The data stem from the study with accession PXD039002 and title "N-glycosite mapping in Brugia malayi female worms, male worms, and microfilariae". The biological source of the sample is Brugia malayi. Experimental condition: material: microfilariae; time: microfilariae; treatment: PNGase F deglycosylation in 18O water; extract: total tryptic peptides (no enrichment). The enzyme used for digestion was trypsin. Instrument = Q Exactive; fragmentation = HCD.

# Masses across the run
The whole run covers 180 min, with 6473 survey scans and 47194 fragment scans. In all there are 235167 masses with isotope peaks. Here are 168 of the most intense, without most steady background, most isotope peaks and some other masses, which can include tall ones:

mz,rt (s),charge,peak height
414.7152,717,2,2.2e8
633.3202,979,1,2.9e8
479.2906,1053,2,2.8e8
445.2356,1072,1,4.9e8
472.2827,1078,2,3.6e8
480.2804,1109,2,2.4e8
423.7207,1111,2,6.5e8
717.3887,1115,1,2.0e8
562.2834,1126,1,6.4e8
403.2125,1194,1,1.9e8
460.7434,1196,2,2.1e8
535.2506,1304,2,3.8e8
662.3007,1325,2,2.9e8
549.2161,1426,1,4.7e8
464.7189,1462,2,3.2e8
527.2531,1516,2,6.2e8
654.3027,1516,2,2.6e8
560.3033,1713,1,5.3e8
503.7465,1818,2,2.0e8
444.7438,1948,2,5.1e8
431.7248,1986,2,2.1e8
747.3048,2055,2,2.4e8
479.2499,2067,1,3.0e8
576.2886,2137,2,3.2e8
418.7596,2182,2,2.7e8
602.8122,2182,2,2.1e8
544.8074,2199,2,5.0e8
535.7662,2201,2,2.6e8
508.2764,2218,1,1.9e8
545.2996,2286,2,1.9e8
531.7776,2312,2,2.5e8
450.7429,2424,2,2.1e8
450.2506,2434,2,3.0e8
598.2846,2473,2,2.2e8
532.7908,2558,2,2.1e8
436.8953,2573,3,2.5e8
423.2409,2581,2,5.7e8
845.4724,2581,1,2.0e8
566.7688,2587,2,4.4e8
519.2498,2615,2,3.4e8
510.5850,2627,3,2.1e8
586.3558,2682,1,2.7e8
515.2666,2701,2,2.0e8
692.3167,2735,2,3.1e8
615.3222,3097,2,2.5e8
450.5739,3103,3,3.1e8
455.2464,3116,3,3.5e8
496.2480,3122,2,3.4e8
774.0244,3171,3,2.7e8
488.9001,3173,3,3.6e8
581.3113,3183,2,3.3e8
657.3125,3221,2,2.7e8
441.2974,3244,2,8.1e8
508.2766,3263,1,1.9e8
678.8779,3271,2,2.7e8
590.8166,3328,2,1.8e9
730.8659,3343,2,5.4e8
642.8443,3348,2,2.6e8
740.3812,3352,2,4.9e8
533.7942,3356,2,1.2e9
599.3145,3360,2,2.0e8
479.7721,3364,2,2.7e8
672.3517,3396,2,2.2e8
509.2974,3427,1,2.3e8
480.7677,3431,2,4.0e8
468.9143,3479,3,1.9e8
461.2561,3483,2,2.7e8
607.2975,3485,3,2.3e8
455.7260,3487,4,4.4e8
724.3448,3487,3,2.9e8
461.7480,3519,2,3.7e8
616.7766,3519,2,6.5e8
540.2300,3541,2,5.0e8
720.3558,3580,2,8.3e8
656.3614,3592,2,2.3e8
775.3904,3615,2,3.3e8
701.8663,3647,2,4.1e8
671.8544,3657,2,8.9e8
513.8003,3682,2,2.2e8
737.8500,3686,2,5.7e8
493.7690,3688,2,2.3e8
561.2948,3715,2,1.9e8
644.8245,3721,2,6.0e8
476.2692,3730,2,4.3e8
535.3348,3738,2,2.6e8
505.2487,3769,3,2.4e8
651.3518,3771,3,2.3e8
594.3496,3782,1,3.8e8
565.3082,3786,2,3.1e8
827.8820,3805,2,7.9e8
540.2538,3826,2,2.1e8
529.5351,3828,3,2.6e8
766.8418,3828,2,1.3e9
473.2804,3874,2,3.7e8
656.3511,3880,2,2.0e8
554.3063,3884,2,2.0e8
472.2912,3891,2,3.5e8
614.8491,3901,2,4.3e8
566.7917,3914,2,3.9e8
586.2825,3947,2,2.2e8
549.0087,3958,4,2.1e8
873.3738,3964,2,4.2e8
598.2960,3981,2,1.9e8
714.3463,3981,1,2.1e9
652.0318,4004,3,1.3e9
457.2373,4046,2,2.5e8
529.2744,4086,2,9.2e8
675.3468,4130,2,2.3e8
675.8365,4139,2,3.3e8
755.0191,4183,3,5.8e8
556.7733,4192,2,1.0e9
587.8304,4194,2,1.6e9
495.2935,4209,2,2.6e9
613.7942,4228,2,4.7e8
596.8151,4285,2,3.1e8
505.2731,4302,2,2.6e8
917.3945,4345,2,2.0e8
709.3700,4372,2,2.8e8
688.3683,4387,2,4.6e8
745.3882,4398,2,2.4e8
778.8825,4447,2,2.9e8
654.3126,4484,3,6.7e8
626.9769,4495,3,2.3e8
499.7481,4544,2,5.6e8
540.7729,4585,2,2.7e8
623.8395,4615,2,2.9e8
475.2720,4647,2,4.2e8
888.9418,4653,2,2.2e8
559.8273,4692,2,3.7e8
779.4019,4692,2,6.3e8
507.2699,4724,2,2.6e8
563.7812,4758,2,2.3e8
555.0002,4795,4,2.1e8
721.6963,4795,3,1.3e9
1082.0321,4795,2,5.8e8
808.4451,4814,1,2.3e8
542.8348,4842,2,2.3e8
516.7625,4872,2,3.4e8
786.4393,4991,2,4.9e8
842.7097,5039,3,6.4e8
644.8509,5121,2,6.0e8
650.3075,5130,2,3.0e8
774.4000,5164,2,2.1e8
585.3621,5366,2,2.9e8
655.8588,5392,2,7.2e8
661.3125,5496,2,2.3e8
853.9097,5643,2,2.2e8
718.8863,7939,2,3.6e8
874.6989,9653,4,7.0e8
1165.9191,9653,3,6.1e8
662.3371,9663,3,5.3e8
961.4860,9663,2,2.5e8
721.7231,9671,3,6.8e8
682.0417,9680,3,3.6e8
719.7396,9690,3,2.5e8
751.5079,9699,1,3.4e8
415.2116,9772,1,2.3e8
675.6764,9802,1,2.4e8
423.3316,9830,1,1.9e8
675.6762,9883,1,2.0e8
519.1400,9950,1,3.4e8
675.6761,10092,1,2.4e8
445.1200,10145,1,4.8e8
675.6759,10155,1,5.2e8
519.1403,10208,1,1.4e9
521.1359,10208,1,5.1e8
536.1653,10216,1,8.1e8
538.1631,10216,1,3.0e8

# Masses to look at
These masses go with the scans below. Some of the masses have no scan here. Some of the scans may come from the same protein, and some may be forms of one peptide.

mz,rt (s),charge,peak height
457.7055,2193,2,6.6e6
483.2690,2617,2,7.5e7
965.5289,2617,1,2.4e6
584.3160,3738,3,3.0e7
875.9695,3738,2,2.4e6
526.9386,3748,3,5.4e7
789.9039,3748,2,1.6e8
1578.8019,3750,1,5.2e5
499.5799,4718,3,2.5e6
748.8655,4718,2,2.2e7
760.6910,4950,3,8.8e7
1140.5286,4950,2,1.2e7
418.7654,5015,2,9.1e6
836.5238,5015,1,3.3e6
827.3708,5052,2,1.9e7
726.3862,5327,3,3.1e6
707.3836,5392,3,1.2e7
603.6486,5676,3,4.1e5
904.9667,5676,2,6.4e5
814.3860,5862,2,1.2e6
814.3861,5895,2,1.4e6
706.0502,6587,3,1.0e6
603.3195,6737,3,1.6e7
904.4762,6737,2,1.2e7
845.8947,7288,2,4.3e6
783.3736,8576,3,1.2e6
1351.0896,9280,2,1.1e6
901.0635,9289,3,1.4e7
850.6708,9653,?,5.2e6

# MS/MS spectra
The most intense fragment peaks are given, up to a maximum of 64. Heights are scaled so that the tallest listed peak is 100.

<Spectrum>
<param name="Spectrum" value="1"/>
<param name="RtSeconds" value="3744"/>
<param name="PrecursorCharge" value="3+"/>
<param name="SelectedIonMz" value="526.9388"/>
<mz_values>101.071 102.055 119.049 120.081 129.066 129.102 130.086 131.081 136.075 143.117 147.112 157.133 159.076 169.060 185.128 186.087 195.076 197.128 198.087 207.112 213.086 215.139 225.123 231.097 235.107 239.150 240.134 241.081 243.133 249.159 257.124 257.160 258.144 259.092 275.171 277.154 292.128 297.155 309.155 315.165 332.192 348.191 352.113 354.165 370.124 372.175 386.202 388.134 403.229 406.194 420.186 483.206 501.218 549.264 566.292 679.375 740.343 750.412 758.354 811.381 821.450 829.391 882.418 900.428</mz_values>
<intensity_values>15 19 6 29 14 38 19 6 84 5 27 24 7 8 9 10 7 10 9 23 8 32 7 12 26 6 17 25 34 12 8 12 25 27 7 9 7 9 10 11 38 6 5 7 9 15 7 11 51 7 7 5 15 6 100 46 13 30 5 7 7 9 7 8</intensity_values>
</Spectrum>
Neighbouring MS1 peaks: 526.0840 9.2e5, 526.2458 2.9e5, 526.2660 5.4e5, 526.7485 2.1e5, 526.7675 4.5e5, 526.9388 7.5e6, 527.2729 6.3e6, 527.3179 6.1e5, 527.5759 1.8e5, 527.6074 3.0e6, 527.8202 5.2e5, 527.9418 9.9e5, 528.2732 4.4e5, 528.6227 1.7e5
Proposed sequence: IEEELGSAAIYAGQK 98%
Ions assigned: imm(Q) = 101.071 | imm(E) = 102.055 | AG internal = 129.066 | y1-H2O = 129.102 | y1-NH3 = 130.086 | SA-CO internal = 131.081 | imm(Y) = 136.075 | y1 = 147.112 | AI-CO internal = 157.133 | SA internal = 159.076 | AI internal = 185.128 | GQ internal = 186.087 | YA-CO internal = 207.112 | a2 = 215.139 | b2-H2O = 225.123 | EE-CO internal = 231.097 | YA internal = 235.107 | EE-H2O internal = 241.081 | b2 = 243.133 | IY-CO internal = 249.159 | AGQ internal = 257.124 | y2-H2O = 257.160 | y2-NH3 = 258.144 | EE internal = 259.092 | y2 = 275.171 | IY internal = 277.154 | YAG internal = 292.128 | y3-NH3 = 315.165 | y3 = 332.192 | AIY internal = 348.191 | b3-H2O = 354.165 | EEE-H2O internal = 370.124 | b3 = 372.175 | y4-NH3 = 386.202 | EEE internal = 388.134 | y4 = 403.229 | YAGQ internal = 420.186 | b4-H2O = 483.206 | b4 = 501.218 | y5-NH3 = 549.264 | y5 = 566.292 | y6 = 679.375 | b7-H2O = 740.343 | y7 = 750.412 | b7 = 758.354 | b8-H2O = 811.381 | y8 = 821.450 | b8 = 829.391 | b9-H2O = 882.418 | b9 = 900.428

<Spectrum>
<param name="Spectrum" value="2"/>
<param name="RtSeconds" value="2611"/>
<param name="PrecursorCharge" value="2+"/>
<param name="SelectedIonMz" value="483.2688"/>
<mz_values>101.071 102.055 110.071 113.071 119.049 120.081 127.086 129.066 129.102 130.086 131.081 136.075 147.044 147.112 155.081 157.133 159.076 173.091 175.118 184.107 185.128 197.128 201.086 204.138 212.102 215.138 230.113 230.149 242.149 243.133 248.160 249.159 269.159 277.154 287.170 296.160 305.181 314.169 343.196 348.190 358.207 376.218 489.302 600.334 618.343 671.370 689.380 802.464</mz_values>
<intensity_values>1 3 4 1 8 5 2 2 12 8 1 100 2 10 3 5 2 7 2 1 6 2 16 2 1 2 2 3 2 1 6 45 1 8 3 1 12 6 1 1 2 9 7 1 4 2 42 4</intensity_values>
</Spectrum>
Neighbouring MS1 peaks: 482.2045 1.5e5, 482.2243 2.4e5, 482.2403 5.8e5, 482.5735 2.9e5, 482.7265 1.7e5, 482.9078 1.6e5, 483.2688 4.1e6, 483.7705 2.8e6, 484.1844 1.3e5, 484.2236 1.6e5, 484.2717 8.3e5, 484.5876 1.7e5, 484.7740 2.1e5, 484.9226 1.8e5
Proposed sequence: YIAELAGTK 99%
Ions assigned: AG-CO internal = 101.071 | imm(E) = 102.055 | AG internal = 129.066 | y1-H2O = 129.102 | y1-NH3 = 130.086 | GT-CO internal = 131.081 | imm(Y) = 136.075 | y1 = 147.112 | IA-CO internal = 157.133 | GT internal = 159.076 | AE-CO internal = 173.091 | IA internal = 185.128 | AE internal = 201.086 | AGT-H2O internal = 212.102 | EL-CO internal = 215.138 | AGT internal = 230.113 | y2-H2O = 230.149 | LAG internal = 242.149 | EL internal = 243.133 | y2 = 248.160 | a2 = 249.159 | b2 = 277.154 | y3-H2O = 287.170 | IAE-H2O internal = 296.160 | y3 = 305.181 | IAE internal = 314.169 | LAGT internal = 343.196 | b3 = 348.190 | y4-H2O = 358.207 | y4 = 376.218 | y5 = 489.302 | y6-H2O = 600.334 | y6 = 618.343 | y7-H2O = 671.370 | y7 = 689.380 | y8 = 802.464

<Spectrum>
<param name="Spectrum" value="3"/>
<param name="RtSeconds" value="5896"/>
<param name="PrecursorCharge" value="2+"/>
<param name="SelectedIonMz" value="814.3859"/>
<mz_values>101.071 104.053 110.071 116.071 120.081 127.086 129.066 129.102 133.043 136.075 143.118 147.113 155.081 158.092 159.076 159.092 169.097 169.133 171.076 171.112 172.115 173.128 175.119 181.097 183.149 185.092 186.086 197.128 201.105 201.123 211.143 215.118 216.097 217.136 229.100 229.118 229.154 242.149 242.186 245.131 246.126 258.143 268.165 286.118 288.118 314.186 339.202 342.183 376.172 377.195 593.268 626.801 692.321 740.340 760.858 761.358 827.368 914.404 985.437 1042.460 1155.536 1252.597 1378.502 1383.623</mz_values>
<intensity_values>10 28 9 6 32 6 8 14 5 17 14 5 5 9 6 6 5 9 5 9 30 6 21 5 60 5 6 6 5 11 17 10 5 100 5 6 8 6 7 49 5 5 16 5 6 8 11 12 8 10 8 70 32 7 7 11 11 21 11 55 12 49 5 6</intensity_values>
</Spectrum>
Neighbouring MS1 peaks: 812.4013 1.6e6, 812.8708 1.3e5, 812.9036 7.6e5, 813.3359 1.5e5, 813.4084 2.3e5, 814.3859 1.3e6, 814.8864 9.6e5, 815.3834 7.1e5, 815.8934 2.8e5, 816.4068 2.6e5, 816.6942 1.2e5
Proposed sequence: MIMPIGASSFSEAMR 99%
Ions assigned: GA-CO internal = 101.071 | imm(M) = 104.053 | imm(F) = 120.081 | GA internal = 129.066 | IG-CO internal = 143.118 | y1-NH3 = 158.092 | AS internal = 159.076 | IG internal = 171.112 | y1 = 175.119 | PI-CO internal = 183.149 | MP-CO internal = 201.105 | PI internal = 211.143 | GAS internal = 216.097 | a2 = 217.136 | MP internal = 229.100 | IGA internal = 242.149 | b2 = 245.131 | PIG internal = 268.165 | SEA internal = 288.118 | PIGA internal = 339.202 | IMP internal = 342.183 | b3 = 376.172 | y3 = 377.195 | y5 = 593.268 | y12++ = 626.801 | y13++ = 692.321 | y6 = 740.340 | y7 = 827.368 | y8 = 914.404 | y9 = 985.437 | y10 = 1042.460 | y11 = 1155.536 | y12 = 1252.597 | y13 = 1383.623

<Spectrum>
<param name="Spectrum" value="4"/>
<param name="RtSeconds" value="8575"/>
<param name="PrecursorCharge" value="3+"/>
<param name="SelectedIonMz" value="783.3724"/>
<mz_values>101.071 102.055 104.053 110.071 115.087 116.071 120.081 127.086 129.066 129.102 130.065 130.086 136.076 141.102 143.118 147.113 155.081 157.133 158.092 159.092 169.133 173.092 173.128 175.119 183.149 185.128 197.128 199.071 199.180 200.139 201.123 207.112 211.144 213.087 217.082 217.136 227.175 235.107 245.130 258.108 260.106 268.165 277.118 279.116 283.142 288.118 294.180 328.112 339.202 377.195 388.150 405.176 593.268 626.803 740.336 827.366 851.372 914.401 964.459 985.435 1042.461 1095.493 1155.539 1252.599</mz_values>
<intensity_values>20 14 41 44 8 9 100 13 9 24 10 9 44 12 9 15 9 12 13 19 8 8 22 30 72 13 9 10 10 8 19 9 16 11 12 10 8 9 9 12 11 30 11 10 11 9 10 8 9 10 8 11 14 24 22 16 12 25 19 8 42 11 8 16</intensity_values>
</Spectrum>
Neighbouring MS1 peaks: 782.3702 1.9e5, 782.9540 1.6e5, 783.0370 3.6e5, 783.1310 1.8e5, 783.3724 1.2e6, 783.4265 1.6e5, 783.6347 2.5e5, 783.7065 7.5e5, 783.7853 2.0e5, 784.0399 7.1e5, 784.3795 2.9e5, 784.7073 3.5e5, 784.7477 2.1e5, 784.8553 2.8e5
Proposed sequence: LAMQEFMIMPIGASSFSEAMR selected as M+1 99%
Ions assigned: imm(Q) = 101.071 | imm(E) = 102.055 | imm(M) = 104.053 | imm(F) = 120.081 | a2 = 157.133 | y1-NH3 = 158.092 | y1 = 175.119 | b2 = 185.128 | PIG internal = 268.165 | SEA internal = 288.118 | PIGA internal = 339.202 | y3 = 377.195 | QEF internal = 405.176 | y5 = 593.268 | y12++ = 626.803 | y6 = 740.336 | y7 = 827.366 | b7 = 851.372 | y8 = 914.401 | b8 = 964.459 | y9 = 985.435 | y10 = 1042.461 | b9 = 1095.493 | y11 = 1155.539 | y12 = 1252.599

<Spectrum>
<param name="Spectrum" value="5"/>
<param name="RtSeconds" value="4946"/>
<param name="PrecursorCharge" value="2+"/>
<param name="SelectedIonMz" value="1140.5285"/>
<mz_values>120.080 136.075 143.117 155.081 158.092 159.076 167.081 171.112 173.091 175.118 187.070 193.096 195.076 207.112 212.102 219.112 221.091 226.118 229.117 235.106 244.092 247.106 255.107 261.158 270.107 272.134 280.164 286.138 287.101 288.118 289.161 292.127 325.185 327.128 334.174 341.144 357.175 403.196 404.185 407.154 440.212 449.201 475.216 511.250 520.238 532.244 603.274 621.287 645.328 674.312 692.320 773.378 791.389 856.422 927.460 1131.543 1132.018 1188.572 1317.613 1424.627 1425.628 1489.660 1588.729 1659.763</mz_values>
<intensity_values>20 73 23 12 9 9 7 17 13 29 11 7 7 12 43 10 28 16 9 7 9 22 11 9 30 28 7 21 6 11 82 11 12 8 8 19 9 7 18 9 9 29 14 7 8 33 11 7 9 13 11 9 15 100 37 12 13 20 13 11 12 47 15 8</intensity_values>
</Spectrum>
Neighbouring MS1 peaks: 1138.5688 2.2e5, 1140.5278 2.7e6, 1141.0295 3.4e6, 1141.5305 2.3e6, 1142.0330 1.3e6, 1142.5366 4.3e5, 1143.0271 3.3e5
Proposed sequence: YGLDATAVGDEGGFAPNIQDNR 99%
Ions assigned: imm(F) = 120.080 | imm(Y) = 136.075 | GL-CO internal = 143.117 | AT-H2O internal = 155.081 | y1-NH3 = 158.092 | DA-CO internal = 159.076 | GL internal = 171.112 | AT internal = 173.091 | y1 = 175.118 | DA internal = 187.070 | a2 = 193.096 | PN internal = 212.102 | FA internal = 219.112 | b2 = 221.091 | LD internal = 229.117 | QD internal = 244.092 | DAT-H2O internal = 270.107 | y2-NH3 = 272.134 | GLD internal = 286.138 | DAT internal = 288.118 | y2 = 289.161 | PNI internal = 325.185 | b3 = 334.174 | IQD internal = 357.175 | y3 = 404.185 | b4 = 449.201 | b5 = 520.238 | y4 = 532.244 | b6-H2O = 603.274 | b6 = 621.287 | y5 = 645.328 | b7-H2O = 674.312 | b7 = 692.320 | b8-H2O = 773.378 | b8 = 791.389 | y7 = 856.422 | y8 = 927.460 | y10 = 1131.543 | precursor-NH3++ = 1132.018 | y11 = 1188.572 | y12 = 1317.613 | b15 = 1424.627 | b15 isotope = 1425.628 | y14 = 1489.660 | y15 = 1588.729 | y16 = 1659.763

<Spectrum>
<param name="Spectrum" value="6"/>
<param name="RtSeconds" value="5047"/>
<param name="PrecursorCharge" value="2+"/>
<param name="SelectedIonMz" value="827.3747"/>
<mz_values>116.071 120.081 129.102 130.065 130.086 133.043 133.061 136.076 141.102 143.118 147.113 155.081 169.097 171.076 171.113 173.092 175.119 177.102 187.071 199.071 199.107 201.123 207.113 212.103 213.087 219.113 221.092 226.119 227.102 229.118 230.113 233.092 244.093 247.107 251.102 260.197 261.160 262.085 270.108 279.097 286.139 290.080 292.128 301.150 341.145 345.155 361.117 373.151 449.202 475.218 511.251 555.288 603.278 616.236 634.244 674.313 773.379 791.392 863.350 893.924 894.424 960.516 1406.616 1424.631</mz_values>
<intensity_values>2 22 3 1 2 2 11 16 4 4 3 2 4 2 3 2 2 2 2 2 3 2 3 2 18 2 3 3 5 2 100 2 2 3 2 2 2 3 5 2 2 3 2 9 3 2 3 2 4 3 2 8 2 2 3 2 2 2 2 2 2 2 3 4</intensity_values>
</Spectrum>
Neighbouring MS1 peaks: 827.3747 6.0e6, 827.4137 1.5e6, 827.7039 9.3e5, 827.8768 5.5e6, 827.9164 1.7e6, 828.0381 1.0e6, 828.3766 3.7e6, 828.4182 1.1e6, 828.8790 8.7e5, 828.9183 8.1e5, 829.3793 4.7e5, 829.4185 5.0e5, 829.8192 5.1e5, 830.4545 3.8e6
Relative to scan 5, this peptide measures about 626.31 Da lighter. The peaks in common include that scan's b2, b4, b8 and b15. Moved by the same mass: that scan's y7 to 230.113 (y2 here), y8 to 301.150 (y3 here), y14 to 863.350 (y9 here).
Proposed sequence: YGLDATAVGDEGGFAPN 90%
Ions assigned: imm(F) = 120.081 | y1 = 133.061 | imm(Y) = 136.076 | AP-CO internal = 141.102 | GL-CO internal = 143.118 | AT-H2O internal = 155.081 | AP internal = 169.097 | GL internal = 171.113 | AT internal = 173.092 | DA internal = 187.071 | LD-CO internal = 201.123 | y2-H2O = 212.103 | y2-NH3 = 213.087 | FA internal = 219.113 | b2 = 221.092 | LD internal = 229.118 | y2 = 230.113 | EGG internal = 244.093 | GLD internal = 286.139 | y3 = 301.150 | b4 = 449.202 | b6-H2O = 603.278 | b7-H2O = 674.313 | b8-H2O = 773.379 | b8 = 791.392 | y9 = 863.350 | b15-H2O = 1406.616 | b15 = 1424.631

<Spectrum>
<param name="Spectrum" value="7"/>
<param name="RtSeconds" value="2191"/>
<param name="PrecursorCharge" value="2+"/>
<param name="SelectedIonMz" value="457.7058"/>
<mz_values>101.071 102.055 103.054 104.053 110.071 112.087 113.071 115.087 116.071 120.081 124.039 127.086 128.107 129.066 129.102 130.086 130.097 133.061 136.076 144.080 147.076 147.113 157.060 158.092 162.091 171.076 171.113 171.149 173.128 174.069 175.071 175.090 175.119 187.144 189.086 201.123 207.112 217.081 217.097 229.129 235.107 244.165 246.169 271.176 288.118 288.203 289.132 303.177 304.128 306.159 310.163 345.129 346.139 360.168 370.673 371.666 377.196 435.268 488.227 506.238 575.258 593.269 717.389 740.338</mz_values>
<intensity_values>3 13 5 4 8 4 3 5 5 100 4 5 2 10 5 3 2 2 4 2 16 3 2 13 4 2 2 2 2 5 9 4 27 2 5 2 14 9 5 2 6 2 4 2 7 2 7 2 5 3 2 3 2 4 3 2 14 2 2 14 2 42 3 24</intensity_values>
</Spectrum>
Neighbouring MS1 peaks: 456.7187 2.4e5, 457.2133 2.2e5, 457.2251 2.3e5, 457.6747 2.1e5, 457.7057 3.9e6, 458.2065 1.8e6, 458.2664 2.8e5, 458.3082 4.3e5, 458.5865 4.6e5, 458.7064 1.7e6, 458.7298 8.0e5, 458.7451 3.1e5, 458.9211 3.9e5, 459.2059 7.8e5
Against scan 3, the neutral mass is about 713.36 Da lighter. The peaks in common include scan 3's y1, y3, y5 and y6.
Proposed sequence: SSFSEAMR 99%
Ions assigned: imm(E) = 102.055 | imm(M) = 104.053 | imm(R-NH3) = 112.087 | imm(F) = 120.081 | a2 = 147.076 | b2-H2O = 157.060 | y1-NH3 = 158.092 | b2 = 175.071 | y1 = 175.119 | SE-CO internal = 189.086 | SF-CO internal = 207.112 | SE internal = 217.081 | SF-H2O internal = 217.097 | SF internal = 235.107 | SEA internal = 288.118 | y2-NH3 = 289.132 | b3-H2O = 304.128 | y2 = 306.159 | y3-NH3 = 360.168 | y6++ = 370.673 | y3 = 377.196 | y4-H2O = 488.227 | y4 = 506.238 | y5-H2O = 575.258 | y5 = 593.269 | y6 = 740.338

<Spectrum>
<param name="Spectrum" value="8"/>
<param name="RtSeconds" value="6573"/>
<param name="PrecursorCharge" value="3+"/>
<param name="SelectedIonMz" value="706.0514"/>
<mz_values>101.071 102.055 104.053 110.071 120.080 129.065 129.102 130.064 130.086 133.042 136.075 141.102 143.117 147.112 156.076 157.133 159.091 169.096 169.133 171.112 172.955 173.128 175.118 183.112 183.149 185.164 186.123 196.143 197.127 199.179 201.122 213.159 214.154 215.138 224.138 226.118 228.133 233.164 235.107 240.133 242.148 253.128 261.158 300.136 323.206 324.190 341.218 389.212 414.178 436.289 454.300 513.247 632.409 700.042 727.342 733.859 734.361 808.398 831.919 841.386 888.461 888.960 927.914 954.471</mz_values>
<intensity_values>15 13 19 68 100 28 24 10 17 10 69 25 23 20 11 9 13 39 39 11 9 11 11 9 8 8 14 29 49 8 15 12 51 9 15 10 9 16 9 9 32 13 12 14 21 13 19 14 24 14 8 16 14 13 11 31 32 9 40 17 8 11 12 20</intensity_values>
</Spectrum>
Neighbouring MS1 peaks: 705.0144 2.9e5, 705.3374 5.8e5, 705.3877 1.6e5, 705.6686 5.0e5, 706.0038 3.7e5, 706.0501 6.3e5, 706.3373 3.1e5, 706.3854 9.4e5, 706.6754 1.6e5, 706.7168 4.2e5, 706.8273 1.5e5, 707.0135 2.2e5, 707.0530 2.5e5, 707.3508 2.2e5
Proposed sequence: QIVLPVPAMNVINGGSHAGNK 99%
Ions assigned: a1 = 101.071 | imm(M) = 104.053 | imm(H) = 110.071 | y1-H2O = 129.102 | y1-NH3 = 130.086 | y1 = 147.112 | a2 = 214.154 | b2-H2O = 224.138 | b2 = 242.148 | y2 = 261.158 | PAM internal = 300.136 | b3-H2O = 323.206 | b3-NH3 = 324.190 | b3 = 341.218 | y4 = 389.212 | PAMN internal = 414.178 | b4-H2O = 436.289 | b4 = 454.300 | PAMNV internal = 513.247 | b6-H2O = 632.409 | precursor-H2O+++ = 700.042 | y8 = 727.342 | y15++ = 733.859 | y15++ isotope = 734.361 | y17++ = 831.919 | y9 = 841.386 | y18++ = 888.461 | y18++ isotope = 888.960 | y10 = 954.471

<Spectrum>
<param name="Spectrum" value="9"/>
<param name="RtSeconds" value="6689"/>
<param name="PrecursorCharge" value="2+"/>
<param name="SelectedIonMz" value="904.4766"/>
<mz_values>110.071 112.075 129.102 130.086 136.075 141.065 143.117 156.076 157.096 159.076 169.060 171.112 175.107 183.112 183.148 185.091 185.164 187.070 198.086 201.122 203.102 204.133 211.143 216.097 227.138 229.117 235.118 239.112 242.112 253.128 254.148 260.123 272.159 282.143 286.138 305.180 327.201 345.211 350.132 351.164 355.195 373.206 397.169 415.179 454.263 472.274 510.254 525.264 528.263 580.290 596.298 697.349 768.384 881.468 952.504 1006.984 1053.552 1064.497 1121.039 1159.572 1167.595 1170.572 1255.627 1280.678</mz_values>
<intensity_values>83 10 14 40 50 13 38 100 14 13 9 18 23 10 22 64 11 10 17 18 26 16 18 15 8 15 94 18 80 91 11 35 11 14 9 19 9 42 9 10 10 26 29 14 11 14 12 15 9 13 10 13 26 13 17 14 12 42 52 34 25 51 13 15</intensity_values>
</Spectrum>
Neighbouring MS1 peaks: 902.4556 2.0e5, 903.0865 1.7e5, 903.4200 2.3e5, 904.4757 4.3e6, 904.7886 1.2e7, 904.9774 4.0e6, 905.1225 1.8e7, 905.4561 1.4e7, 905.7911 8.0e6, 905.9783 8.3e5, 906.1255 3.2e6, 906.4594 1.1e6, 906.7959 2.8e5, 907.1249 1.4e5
Proposed sequence: EGLDLLNTAIATAGYTGK 99%
Ions assigned: y1-H2O = 129.102 | y1-NH3 = 130.086 | imm(Y) = 136.075 | a2 = 159.076 | b2-H2O = 169.060 | b2 = 187.070 | y2 = 204.133 | a3 = 272.159 | b3-H2O = 282.143 | GLD internal = 286.138 | y3 = 305.180 | b4-H2O = 397.169 | b4 = 415.179 | b5-H2O = 510.254 | y5 = 525.264 | b5 = 528.263 | y6 = 596.298 | y7 = 697.349 | y8 = 768.384 | y9 = 881.468 | y10 = 952.504 | y11 = 1053.552 | y12 = 1167.595 | y13 = 1280.678

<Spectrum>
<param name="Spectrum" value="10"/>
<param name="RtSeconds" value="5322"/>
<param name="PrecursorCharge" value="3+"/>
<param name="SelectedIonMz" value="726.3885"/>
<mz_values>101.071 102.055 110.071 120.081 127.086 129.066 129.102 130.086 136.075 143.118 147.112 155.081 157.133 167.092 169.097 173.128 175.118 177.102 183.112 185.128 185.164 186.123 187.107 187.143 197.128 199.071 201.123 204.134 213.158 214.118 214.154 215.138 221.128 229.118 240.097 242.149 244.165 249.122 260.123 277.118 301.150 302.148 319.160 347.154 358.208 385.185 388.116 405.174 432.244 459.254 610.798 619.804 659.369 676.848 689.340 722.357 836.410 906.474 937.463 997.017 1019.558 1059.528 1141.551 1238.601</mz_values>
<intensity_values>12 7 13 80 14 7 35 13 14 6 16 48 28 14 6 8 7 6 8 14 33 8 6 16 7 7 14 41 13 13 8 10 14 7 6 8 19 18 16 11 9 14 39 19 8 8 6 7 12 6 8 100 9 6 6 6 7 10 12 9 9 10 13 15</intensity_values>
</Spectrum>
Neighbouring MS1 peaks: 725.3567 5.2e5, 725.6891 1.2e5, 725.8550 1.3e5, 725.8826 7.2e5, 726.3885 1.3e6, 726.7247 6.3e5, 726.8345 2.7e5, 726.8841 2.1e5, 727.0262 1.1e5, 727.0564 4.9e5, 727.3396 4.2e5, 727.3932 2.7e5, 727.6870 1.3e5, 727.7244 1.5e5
Proposed sequence: ALANTH(+57.02)IQIVGDDLTVTNPK 65% or (+57.02)-ALANTHIQIVGDDLTVTNPK 5%
Ions assigned under the best match: imm(Q) = 101.071 | imm(H) = 110.071 | y1-H2O = 129.102 | y1-NH3 = 130.086 | y1 = 147.112 | a2 = 157.133 | b2 = 185.128 | y4-H2O++ = 221.128 | y2 = 244.165 | y3 = 358.208 | y4 = 459.254 | y6 = 659.369 | b8 = 906.474 | y18++ = 997.017 | b9 = 1019.558 | y10 = 1059.528

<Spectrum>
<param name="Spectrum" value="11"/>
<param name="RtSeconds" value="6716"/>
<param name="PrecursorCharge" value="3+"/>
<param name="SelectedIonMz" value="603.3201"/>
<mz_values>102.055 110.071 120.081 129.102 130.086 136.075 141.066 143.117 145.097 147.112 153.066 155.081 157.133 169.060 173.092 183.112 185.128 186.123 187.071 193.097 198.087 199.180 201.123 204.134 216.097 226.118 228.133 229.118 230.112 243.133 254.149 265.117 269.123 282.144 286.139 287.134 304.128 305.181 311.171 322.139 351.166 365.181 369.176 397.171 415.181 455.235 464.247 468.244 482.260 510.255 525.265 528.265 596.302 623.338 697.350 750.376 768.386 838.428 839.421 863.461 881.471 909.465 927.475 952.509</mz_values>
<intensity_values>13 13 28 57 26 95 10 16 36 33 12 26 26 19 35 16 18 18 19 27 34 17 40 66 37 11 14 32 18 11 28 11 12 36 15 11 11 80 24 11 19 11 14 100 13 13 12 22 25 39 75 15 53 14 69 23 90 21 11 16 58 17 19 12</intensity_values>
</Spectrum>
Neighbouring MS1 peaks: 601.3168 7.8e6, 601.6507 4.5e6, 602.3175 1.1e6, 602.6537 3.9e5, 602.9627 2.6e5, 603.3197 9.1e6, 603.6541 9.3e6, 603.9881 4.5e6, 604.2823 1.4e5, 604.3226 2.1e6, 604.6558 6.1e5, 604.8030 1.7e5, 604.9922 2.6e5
Same neutral mass as scan 9, at another charge and at about the same time. Shared peaks include that scan's y2, y3, y5, y6, y7, y8, y9 and y10.
Proposed sequence: EGLDLLNTAIATAGYTGK 99%
Ions assigned: a1 = 102.055 | y1-H2O = 129.102 | y1-NH3 = 130.086 | imm(Y) = 136.075 | TA-CO internal = 145.097 | y1 = 147.112 | TA-H2O internal = 155.081 | AI-CO internal = 157.133 | b2-H2O = 169.060 | TA internal = 173.092 | AI internal = 185.128 | y2-H2O = 186.123 | b2 = 187.071 | NT-H2O internal = 198.087 | LD-CO internal = 201.123 | y2 = 204.134 | NT internal = 216.097 | LN internal = 228.133 | LD internal = 229.118 | TAG internal = 230.112 | YT internal = 265.117 | NTA-H2O internal = 269.123 | b3-H2O = 282.144 | GLD internal = 286.139 | NTA internal = 287.134 | GYT-H2O internal = 304.128 | y3 = 305.181 | GYT internal = 322.139 | b4-H2O = 397.171 | b4 = 415.181 | y4 = 468.244 | b5-H2O = 510.255 | y5 = 525.265 | b5 = 528.265 | y6 = 596.302 | b6-H2O = 623.338 | y7 = 697.350 | y8-H2O = 750.376 | y8 = 768.386 | b8-H2O = 838.428 | y9-H2O = 863.461 | y9 = 881.471 | b9-H2O = 909.465 | b9 = 927.475 | y10 = 952.509

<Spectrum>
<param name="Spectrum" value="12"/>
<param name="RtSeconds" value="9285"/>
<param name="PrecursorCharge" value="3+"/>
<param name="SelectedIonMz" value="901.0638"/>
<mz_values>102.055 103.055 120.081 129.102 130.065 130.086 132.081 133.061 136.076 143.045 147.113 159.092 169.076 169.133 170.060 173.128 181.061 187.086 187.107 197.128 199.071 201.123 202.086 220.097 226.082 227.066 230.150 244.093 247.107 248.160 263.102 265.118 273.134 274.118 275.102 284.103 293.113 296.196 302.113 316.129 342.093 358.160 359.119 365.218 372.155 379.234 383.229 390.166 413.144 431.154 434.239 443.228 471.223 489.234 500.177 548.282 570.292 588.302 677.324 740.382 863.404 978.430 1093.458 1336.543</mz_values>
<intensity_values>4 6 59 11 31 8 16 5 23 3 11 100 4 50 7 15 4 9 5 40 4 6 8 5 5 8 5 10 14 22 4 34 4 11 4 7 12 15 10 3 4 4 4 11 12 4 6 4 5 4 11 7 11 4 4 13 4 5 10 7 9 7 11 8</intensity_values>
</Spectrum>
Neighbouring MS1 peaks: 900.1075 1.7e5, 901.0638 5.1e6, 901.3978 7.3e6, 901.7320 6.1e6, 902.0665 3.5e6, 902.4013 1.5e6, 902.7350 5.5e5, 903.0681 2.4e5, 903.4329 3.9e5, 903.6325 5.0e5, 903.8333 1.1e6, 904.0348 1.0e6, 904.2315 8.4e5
Proposed sequence: EYPVVSIEDWFDQDDWENWTK 99%
Ions assigned: a1 = 102.055 | imm(F) = 120.081 | y1-H2O = 129.102 | y1-NH3 = 130.086 | imm(Y) = 136.076 | y1 = 147.113 | imm(W) = 159.092 | PV-CO internal = 169.133 | SI-CO internal = 173.128 | VS internal = 187.107 | PV internal = 197.128 | SI internal = 201.123 | y2-H2O = 230.150 | DQ internal = 244.093 | y2 = 248.160 | FD internal = 263.102 | a2 = 265.118 | DW-CO internal = 274.118 | b2-H2O = 275.102 | b2 = 293.113 | PVV internal = 296.196 | DW internal = 302.113 | WE internal = 316.129 | IED internal = 358.160 | DQD internal = 359.119 | b3-H2O = 372.155 | PVVS internal = 383.229 | b3 = 390.166 | EDW-H2O internal = 413.144 | EDW internal = 431.154 | y3 = 434.239 | b4-H2O = 471.223 | b4 = 489.234 | y4 = 548.282 | b5-H2O = 570.292 | b5 = 588.302 | y5 = 677.324 | y6 = 863.404 | y7 = 978.430 | y8 = 1093.458 | y10 = 1336.543

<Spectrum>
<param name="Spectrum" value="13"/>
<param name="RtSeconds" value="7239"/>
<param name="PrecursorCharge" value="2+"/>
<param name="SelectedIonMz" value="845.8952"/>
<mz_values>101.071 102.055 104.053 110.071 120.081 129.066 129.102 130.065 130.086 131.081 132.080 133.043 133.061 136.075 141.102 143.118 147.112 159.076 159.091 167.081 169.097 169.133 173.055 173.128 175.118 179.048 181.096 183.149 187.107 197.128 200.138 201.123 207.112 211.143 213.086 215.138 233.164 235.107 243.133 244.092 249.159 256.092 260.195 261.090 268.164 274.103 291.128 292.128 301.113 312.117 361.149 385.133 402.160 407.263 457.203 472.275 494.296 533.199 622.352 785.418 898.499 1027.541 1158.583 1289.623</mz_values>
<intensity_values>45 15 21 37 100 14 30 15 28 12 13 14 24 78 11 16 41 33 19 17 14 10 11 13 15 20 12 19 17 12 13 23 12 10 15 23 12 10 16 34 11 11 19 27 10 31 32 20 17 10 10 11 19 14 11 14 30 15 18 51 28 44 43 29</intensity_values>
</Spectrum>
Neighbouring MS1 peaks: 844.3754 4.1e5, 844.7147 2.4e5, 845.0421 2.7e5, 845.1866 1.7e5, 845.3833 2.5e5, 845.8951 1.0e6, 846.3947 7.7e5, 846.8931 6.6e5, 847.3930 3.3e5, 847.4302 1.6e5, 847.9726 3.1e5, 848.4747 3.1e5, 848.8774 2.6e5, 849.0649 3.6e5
Proposed sequence: TGDQMMEIYQSFIK 99%
Ions assigned: imm(Q) = 101.071 | imm(E) = 102.055 | imm(M) = 104.053 | imm(F) = 120.081 | y1-H2O = 129.102 | y1-NH3 = 130.086 | a2 = 131.081 | imm(Y) = 136.075 | y1 = 147.112 | b2 = 159.076 | GD internal = 173.055 | SF-CO internal = 207.112 | EI-CO internal = 215.138 | SF internal = 235.107 | EI internal = 243.133 | DQ internal = 244.092 | b3-H2O = 256.092 | y2 = 260.195 | ME internal = 261.090 | b3 = 274.103 | YQ internal = 292.128 | GDQ internal = 301.113 | b4-NH3 = 385.133 | b4 = 402.160 | y3 = 407.263 | y4 = 494.296 | b5 = 533.199 | y5 = 622.352 | y6 = 785.418 | y7 = 898.499 | y8 = 1027.541 | y9 = 1158.583 | y10 = 1289.623

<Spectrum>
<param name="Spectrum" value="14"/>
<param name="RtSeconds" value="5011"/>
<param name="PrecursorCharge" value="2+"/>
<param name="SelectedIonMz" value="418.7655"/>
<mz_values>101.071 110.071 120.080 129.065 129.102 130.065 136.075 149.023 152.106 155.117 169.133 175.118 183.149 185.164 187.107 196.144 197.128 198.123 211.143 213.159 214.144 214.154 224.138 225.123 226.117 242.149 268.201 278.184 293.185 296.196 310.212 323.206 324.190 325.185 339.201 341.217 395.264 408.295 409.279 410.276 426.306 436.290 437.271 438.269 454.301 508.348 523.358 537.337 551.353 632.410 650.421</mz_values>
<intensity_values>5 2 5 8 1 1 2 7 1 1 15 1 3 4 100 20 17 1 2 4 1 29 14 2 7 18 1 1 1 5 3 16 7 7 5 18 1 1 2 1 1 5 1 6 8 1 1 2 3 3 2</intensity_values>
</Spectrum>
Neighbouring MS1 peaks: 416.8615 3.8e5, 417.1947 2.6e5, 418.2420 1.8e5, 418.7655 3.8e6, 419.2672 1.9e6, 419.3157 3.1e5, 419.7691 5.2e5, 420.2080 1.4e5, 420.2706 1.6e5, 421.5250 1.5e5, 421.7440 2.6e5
Compared with scan 8, this peptide measures about 1279.62 Da lighter. Shared peaks include that scan's b2, b3 and b4.
Proposed sequence: QIVLPVPA 98%
Ions assigned: a1 = 101.071 | PV-CO internal = 169.133 | LP-CO internal = 183.149 | IV-CO internal = 185.164 | y2 = 187.107 | PV internal = 197.128 | LP internal = 211.143 | IV internal = 213.159 | a2 = 214.154 | b2-H2O = 224.138 | b2-NH3 = 225.123 | b2 = 242.149 | VLP internal = 310.212 | b3-H2O = 323.206 | b3-NH3 = 324.190 | b3 = 341.217 | VLPV internal = 409.279 | a4 = 426.306 | b4-H2O = 436.290 | b4-NH3 = 437.271 | b4 = 454.301 | a5 = 523.358 | b5 = 551.353 | b6-H2O = 632.410 | b6 = 650.421

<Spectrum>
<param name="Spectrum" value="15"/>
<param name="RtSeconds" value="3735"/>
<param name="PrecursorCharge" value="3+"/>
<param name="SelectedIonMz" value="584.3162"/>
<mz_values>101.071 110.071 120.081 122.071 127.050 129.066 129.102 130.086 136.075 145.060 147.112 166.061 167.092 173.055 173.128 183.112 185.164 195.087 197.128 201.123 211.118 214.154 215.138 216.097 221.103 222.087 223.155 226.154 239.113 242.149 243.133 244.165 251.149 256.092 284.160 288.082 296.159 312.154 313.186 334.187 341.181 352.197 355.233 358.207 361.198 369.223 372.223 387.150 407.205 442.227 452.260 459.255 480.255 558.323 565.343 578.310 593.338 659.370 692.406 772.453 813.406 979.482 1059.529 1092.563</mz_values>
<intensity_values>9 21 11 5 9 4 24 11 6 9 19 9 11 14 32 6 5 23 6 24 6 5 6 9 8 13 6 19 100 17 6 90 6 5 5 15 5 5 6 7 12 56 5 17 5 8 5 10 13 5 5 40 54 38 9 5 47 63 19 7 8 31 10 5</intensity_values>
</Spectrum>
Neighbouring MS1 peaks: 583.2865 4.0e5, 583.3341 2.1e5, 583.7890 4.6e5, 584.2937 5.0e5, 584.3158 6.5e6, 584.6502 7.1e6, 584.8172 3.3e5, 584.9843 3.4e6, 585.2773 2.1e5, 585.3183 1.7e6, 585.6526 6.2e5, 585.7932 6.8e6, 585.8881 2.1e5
Proposed sequence: THIQIVGDDLTVTNPK 99%
Ions assigned: imm(Q) = 101.071 | imm(H) = 110.071 | y1-H2O = 129.102 | y1-NH3 = 130.086 | GD-CO internal = 145.060 | y1 = 147.112 | GD internal = 173.055 | TV-CO internal = 173.128 | TV-H2O internal = 183.112 | LT-H2O internal = 197.128 | TV internal = 201.123 | a2 = 211.118 | IQ-CO internal = 214.154 | LT internal = 215.138 | TN internal = 216.097 | b2-H2O = 221.103 | HI-CO internal = 223.155 | y2-H2O = 226.154 | b2 = 239.113 | IQ internal = 242.149 | y2 = 244.165 | HI internal = 251.149 | GDD internal = 288.082 | b3-H2O = 334.187 | y3-NH3 = 341.181 | b3 = 352.197 | IQI internal = 355.233 | y3 = 358.207 | VGDD internal = 387.150 | y4-NH3 = 442.227 | a4 = 452.260 | y4 = 459.255 | b4 = 480.255 | y5 = 558.323 | a5 = 565.343 | precursor-H2O+++ = 578.310 | b5 = 593.338 | y6 = 659.370 | b6 = 692.406 | y7 = 772.453 | b9 = 979.482 | y10 = 1059.529 | b10 = 1092.563

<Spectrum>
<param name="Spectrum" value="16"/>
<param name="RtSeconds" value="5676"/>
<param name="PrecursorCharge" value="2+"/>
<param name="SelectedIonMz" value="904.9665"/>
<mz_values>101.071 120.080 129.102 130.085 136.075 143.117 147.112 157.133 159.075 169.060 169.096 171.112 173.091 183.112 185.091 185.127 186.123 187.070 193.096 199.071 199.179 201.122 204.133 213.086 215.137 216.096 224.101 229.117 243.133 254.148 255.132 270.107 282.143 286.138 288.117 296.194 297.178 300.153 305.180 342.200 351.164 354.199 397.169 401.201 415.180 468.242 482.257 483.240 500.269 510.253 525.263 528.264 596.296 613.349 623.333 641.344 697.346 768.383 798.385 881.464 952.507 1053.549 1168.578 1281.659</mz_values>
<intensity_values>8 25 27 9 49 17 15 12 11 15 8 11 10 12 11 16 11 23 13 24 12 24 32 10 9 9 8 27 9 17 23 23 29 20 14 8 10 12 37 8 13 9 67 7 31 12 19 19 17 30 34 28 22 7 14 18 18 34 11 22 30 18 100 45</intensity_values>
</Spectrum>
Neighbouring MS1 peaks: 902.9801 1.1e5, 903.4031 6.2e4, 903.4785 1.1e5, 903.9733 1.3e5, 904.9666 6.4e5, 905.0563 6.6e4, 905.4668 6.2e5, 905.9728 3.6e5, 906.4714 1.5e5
Against scan 9, this peptide measures about 0.98 Da heavier. Shared peaks include scan 9's y3, y5, y6, y7, y8, y9, y10 and y11. Moved by the same mass: that scan's y12 to 1168.578, y13 to 1281.659.
Proposed sequence: EGLDLLN(+0.98)TAIATAGYTGK 99%
Ions assigned: y1-H2O = 129.102 | y1-NH3 = 130.085 | imm(Y) = 136.075 | GL-CO internal = 143.117 | y1 = 147.112 | AI-CO internal = 157.133 | a2 = 159.075 | b2-H2O = 169.060 | GL internal = 171.112 | TA internal = 173.091 | AI internal = 185.127 | y2-H2O = 186.123 | b2 = 187.070 | LD-CO internal = 201.122 | y2 = 204.133 | LD internal = 229.117 | N(+0.98)TA-H2O internal = 270.107 | b3-H2O = 282.143 | GLD internal = 286.138 | N(+0.98)TA internal = 288.117 | b3 = 300.153 | y3 = 305.180 | LDL internal = 342.200 | b4-H2O = 397.169 | LN(+0.98)TA internal = 401.201 | b4 = 415.180 | y4 = 468.242 | a5 = 500.269 | b5-H2O = 510.253 | y5 = 525.263 | b5 = 528.264 | y6 = 596.296 | a6 = 613.349 | b6-H2O = 623.333 | b6 = 641.344 | y7 = 697.346 | y8 = 768.383 | y9 = 881.464 | y10 = 952.507 | y11 = 1053.549 | y12 = 1168.578 | y13 = 1281.659

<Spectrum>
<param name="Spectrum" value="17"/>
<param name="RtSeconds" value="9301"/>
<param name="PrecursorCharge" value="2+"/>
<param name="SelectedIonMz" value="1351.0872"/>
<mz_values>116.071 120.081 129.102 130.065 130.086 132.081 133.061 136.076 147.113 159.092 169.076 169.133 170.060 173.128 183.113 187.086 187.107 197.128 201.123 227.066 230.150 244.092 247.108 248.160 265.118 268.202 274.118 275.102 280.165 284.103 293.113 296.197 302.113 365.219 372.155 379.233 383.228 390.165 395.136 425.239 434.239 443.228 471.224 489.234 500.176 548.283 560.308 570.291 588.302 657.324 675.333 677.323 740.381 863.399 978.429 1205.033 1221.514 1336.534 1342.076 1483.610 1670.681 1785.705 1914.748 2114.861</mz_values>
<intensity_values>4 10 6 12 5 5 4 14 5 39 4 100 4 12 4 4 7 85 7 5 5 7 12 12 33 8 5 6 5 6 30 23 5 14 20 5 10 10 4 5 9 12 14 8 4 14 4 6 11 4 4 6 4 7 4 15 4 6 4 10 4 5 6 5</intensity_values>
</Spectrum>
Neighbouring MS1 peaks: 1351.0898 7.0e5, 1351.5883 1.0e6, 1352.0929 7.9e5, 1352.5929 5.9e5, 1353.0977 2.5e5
Same neutral mass as scan 12, at another charge and at about the same time. Recurring here: scan 12's y1, y2, y3, y4, y5, y6, y7 and y10.
Proposed sequence: EYPVVSIEDWFDQDDWENWTK 99%
Ions assigned: imm(F) = 120.081 | y1-H2O = 129.102 | y1-NH3 = 130.086 | imm(Y) = 136.076 | y1 = 147.113 | imm(W) = 159.092 | PV-CO internal = 169.133 | SI-CO internal = 173.128 | SI-H2O internal = 183.113 | VS internal = 187.107 | PV internal = 197.128 | SI internal = 201.123 | y2-H2O = 230.150 | DQ internal = 244.092 | y2 = 248.160 | a2 = 265.118 | DW-CO internal = 274.118 | b2-H2O = 275.102 | b2 = 293.113 | PVV internal = 296.197 | DW internal = 302.113 | b3-H2O = 372.155 | PVVS internal = 383.228 | b3 = 390.165 | y3 = 434.239 | b4-H2O = 471.224 | b4 = 489.234 | y4 = 548.283 | a5 = 560.308 | b5-H2O = 570.291 | b5 = 588.302 | b6-H2O = 657.324 | b6 = 675.333 | y5 = 677.323 | y6 = 863.399 | y7 = 978.429 | y19++ = 1205.033 | y9 = 1221.514 | y10 = 1336.534 | precursor-H2O++ = 1342.076 | y11 = 1483.610

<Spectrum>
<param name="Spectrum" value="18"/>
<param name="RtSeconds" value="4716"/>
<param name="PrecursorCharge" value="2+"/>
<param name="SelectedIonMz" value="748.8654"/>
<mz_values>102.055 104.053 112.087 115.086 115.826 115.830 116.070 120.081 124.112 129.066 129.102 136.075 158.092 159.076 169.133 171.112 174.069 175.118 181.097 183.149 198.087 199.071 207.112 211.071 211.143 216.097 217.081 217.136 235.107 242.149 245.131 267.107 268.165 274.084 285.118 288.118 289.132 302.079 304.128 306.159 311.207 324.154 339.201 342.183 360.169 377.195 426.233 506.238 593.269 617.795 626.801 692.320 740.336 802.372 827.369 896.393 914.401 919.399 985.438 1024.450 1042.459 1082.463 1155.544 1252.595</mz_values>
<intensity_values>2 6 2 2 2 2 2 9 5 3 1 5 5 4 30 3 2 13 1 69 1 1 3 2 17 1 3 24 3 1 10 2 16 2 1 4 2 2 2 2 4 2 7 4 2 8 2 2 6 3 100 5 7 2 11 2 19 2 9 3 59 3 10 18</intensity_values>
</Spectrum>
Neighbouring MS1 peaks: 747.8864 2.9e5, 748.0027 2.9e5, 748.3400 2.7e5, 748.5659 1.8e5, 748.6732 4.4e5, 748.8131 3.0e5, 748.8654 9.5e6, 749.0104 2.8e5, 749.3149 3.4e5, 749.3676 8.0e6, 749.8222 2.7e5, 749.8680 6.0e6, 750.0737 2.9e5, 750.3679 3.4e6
Relative to scan 3, the neutral mass is about 131.04 Da lighter. Recurring here: that scan's y7, y8, y9, y10, y11, y12, y12++ and y13++. Moved by the same mass: scan 3's b3 to 245.131 (b2 here).
Proposed sequence: IMPIGASSFSEAMR 99%
Ions assigned: imm(E) = 102.055 | imm(M) = 104.053 | imm(R-NH3) = 112.087 | imm(F) = 120.081 | GA internal = 129.066 | y1-NH3 = 158.092 | AS internal = 159.076 | IG internal = 171.112 | y1 = 175.118 | PI-CO internal = 183.149 | GAS-H2O internal = 198.087 | SE-H2O internal = 199.071 | SF-CO internal = 207.112 | PI internal = 211.143 | GAS internal = 216.097 | SE internal = 217.081 | a2 = 217.136 | SF internal = 235.107 | IGA internal = 242.149 | b2 = 245.131 | PIG internal = 268.165 | SEA internal = 288.118 | y2-NH3 = 289.132 | y2 = 306.159 | PIGA internal = 339.201 | b3 = 342.183 | y3-NH3 = 360.169 | y3 = 377.195 | PIGAS internal = 426.233 | y4 = 506.238 | y5 = 593.269 | y12-H2O++ = 617.795 | y12++ = 626.801 | y13++ = 692.320 | y6 = 740.336 | y7 = 827.369 | y8-H2O = 896.393 | y8 = 914.401 | y9 = 985.438 | y10-H2O = 1024.450 | y10 = 1042.459 | y11 = 1155.544 | y12 = 1252.595

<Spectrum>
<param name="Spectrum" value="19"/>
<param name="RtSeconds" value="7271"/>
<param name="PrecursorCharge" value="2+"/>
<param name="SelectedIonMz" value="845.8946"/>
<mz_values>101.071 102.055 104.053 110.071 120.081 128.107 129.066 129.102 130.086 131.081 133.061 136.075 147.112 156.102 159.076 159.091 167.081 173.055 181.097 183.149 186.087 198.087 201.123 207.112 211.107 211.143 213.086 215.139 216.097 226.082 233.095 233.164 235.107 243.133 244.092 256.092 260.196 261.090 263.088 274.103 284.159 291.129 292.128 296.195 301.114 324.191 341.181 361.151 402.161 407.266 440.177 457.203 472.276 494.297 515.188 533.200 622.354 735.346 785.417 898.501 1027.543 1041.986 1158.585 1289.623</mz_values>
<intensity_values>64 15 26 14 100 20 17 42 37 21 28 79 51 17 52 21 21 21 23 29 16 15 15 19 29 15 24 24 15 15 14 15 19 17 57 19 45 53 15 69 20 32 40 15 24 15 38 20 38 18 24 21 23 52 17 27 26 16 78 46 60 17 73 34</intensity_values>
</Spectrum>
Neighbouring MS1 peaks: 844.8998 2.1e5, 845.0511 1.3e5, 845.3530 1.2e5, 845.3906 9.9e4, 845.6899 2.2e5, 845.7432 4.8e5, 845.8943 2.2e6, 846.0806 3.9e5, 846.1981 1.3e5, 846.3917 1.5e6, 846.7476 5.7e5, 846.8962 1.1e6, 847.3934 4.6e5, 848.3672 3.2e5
The same precursor as scan 13. Shared peaks include scan 13's y3, y4, y5, y6, y7, y8, y9 and y10.
Proposed sequence: TGDQMMEIYQSFIK 99%
Ions assigned: imm(Q) = 101.071 | imm(E) = 102.055 | imm(M) = 104.053 | imm(F) = 120.081 | y1-H2O = 129.102 | y1-NH3 = 130.086 | a2 = 131.081 | imm(Y) = 136.075 | y1 = 147.112 | b2 = 159.076 | GD internal = 173.055 | QS-H2O internal = 198.087 | SF-CO internal = 207.112 | EI-CO internal = 215.139 | QS internal = 216.097 | ME-CO internal = 233.095 | SF internal = 235.107 | EI internal = 243.133 | DQ internal = 244.092 | b3-H2O = 256.092 | y2 = 260.196 | ME internal = 261.090 | MM internal = 263.088 | b3 = 274.103 | YQ internal = 292.128 | GDQ internal = 301.114 | b4 = 402.161 | y3 = 407.266 | y4 = 494.297 | b5-H2O = 515.188 | b5 = 533.200 | y5 = 622.354 | y6 = 785.417 | y7 = 898.501 | y8 = 1027.543 | y9 = 1158.585 | y10 = 1289.623

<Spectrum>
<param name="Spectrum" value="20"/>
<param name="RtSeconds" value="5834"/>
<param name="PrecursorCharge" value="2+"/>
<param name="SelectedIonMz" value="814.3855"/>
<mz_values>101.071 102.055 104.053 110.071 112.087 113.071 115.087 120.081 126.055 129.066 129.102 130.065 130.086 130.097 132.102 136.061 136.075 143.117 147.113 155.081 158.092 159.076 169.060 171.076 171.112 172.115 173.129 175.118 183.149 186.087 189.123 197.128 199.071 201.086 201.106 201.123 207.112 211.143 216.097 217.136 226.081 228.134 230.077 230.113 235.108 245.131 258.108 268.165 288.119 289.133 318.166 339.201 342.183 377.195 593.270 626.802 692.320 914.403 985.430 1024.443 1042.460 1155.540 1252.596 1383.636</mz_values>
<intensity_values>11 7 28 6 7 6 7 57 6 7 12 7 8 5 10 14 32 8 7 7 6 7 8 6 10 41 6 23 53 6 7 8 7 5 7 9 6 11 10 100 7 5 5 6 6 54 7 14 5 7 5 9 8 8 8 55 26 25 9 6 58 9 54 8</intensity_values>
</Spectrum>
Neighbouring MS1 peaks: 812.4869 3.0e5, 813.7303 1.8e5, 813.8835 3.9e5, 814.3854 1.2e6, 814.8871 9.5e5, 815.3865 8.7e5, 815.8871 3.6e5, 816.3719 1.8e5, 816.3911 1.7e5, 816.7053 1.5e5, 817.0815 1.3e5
Same precursor as scan 3. The peaks in common include that scan's y8, y9, y10, y11, y12, y12++, y13 and y13++.
Proposed sequence: MIMPIGASSFSEAMR 99%
Ions assigned: GA-CO internal = 101.071 | imm(E) = 102.055 | imm(M) = 104.053 | imm(R-NH3) = 112.087 | imm(F) = 120.081 | GA internal = 129.066 | IG-CO internal = 143.117 | y1-NH3 = 158.092 | AS internal = 159.076 | IG internal = 171.112 | y1 = 175.118 | PI-CO internal = 183.149 | EA internal = 201.086 | SF-CO internal = 207.112 | PI internal = 211.143 | GAS internal = 216.097 | a2 = 217.136 | SF internal = 235.108 | b2 = 245.131 | PIG internal = 268.165 | SEA internal = 288.119 | y2-NH3 = 289.133 | PIGA internal = 339.201 | IMP internal = 342.183 | y3 = 377.195 | y5 = 593.270 | y12++ = 626.802 | y13++ = 692.320 | y8 = 914.403 | y9 = 985.430 | y10-H2O = 1024.443 | y10 = 1042.460 | y11 = 1155.540 | y12 = 1252.596 | y13 = 1383.636

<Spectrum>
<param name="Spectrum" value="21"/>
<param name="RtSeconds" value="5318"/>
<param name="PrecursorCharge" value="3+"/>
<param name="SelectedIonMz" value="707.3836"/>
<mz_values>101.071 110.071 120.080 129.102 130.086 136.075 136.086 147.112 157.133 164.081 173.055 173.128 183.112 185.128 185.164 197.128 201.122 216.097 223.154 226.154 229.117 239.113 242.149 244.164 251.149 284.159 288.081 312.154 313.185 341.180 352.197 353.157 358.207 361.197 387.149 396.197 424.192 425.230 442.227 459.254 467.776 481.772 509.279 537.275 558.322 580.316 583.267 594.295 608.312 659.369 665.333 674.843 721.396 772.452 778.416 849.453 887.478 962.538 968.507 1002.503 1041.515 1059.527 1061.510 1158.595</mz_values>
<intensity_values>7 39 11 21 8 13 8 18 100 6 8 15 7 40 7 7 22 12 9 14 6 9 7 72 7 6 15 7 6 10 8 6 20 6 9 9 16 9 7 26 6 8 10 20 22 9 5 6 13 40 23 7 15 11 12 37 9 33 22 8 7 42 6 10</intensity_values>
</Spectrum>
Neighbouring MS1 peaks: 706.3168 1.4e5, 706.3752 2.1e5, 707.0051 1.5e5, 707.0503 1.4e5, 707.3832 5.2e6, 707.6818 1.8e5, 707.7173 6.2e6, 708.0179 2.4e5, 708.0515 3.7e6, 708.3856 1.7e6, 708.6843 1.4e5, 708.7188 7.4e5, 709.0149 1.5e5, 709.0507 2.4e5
Against scan 15, this peptide measures about 369.20 Da heavier. The peaks in common include scan 15's y1, y2, y3, y4, y5, y6, y7 and y10. Shifted by that mass: scan 15's b2 to 608.312 (b6 here), b3 to 721.396 (b7 here), b4 to 849.453 (b8 here), b5 to 962.538 (b9 here).
Proposed sequence: ALANTHIQIVGDDLTVTNPK 99%
Ions assigned: imm(Q) = 101.071 | imm(H) = 110.071 | y1-H2O = 129.102 | y1-NH3 = 130.086 | y1 = 147.112 | a2 = 157.133 | GD internal = 173.055 | TV-CO internal = 173.128 | TV-H2O internal = 183.112 | b2 = 185.128 | TV internal = 201.122 | NT internal = 216.097 | HI-CO internal = 223.154 | y2-H2O = 226.154 | DL internal = 229.117 | TH internal = 239.113 | IQ internal = 242.149 | y2 = 244.164 | HI internal = 251.149 | GDD internal = 288.081 | y3-NH3 = 341.180 | b4-H2O = 352.197 | NTH internal = 353.157 | y3 = 358.207 | VGDD internal = 387.149 | ANTH internal = 424.192 | b8++ = 425.230 | y4-NH3 = 442.227 | y4 = 459.254 | b9++ = 481.772 | y5 = 558.322 | a6 = 580.316 | b6 = 608.312 | y6 = 659.369 | b13++ = 674.843 | b7 = 721.396 | y7 = 772.452 | b8 = 849.453 | y8 = 887.478 | b9 = 962.538 | y18++ = 968.507 | y9 = 1002.503 | y10-H2O = 1041.515 | y10 = 1059.527 | y11 = 1158.595

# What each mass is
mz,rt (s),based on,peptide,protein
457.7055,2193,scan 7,SSFSEAMR,Bma-enol-1.2
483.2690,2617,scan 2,YIAELAGTK,Bma-enol-1.2
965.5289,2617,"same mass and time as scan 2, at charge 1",YIAELAGTK,Bma-enol-1.2
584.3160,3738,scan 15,THIQIVGDDLTVTNPK,Bma-enol-1.2
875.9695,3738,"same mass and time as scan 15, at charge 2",THIQIVGDDLTVTNPK,Bma-enol-1.2
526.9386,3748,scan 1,IEEELGSAAIYAGQK,Bma-enol-1.2
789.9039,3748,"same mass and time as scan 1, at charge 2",IEEELGSAAIYAGQK,Bma-enol-1.2
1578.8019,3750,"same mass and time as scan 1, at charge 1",IEEELGSAAIYAGQK,Bma-enol-1.2
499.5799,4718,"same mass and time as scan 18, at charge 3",IMPIGASSFSEAMR,Bma-enol-1.2
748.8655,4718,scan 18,IMPIGASSFSEAMR,Bma-enol-1.2
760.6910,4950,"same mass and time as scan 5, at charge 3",YGLDATAVGDEGGFAPNIQDNR,Bma-enol-1.2
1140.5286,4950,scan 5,YGLDATAVGDEGGFAPNIQDNR,Bma-enol-1.2
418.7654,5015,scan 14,QIVLPVPA,Bma-enol-1.2
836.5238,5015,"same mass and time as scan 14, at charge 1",QIVLPVPA,Bma-enol-1.2
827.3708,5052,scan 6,YGLDATAVGDEGGFAPN,Bma-enol-1.2
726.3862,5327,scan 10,ALANTH(+57.02)IQIVGDDLTVTNPK (uncertain),"Bma-enol-1.2, if the peptide is right"
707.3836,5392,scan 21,ALANTHIQIVGDDLTVTNPK,Bma-enol-1.2
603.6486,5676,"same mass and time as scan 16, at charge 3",EGLDLLN(+0.98)TAIATAGYTGK,Bma-enol-1.2
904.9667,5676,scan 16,EGLDLLN(+0.98)TAIATAGYTGK,Bma-enol-1.2
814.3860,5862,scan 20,MIMPIGASSFSEAMR,Bma-enol-1.2
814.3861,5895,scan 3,MIMPIGASSFSEAMR,Bma-enol-1.2
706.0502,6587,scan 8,QIVLPVPAMNVINGGSHAGNK,Bma-enol-1.2
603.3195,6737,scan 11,EGLDLLNTAIATAGYTGK,Bma-enol-1.2
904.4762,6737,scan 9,EGLDLLNTAIATAGYTGK,Bma-enol-1.2
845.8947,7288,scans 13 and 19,TGDQMMEIYQSFIK,Bma-enol-1.2
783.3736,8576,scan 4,LAMQEFMIMPIGASSFSEAMR selected as M+1,Bma-enol-1.2
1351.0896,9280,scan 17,EYPVVSIEDWFDQDDWENWTK,Bma-enol-1.2
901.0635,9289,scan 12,EYPVVSIEDWFDQDDWENWTK,Bma-enol-1.2
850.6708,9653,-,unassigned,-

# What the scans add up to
- Scans 1, 2, 3, 4, 5, 6, 7, 8, 9, 11, 12, 13, 14, 15, 16, 17, 18, 19, 20 and 21: 15 peptides of Enolase (Bma-enol-1.2, A0A4E9FFQ5). These scans cover residues 133-183, 200-239, 275-329 and 416-430 of its 436 residues. Scan 10 may belong here too.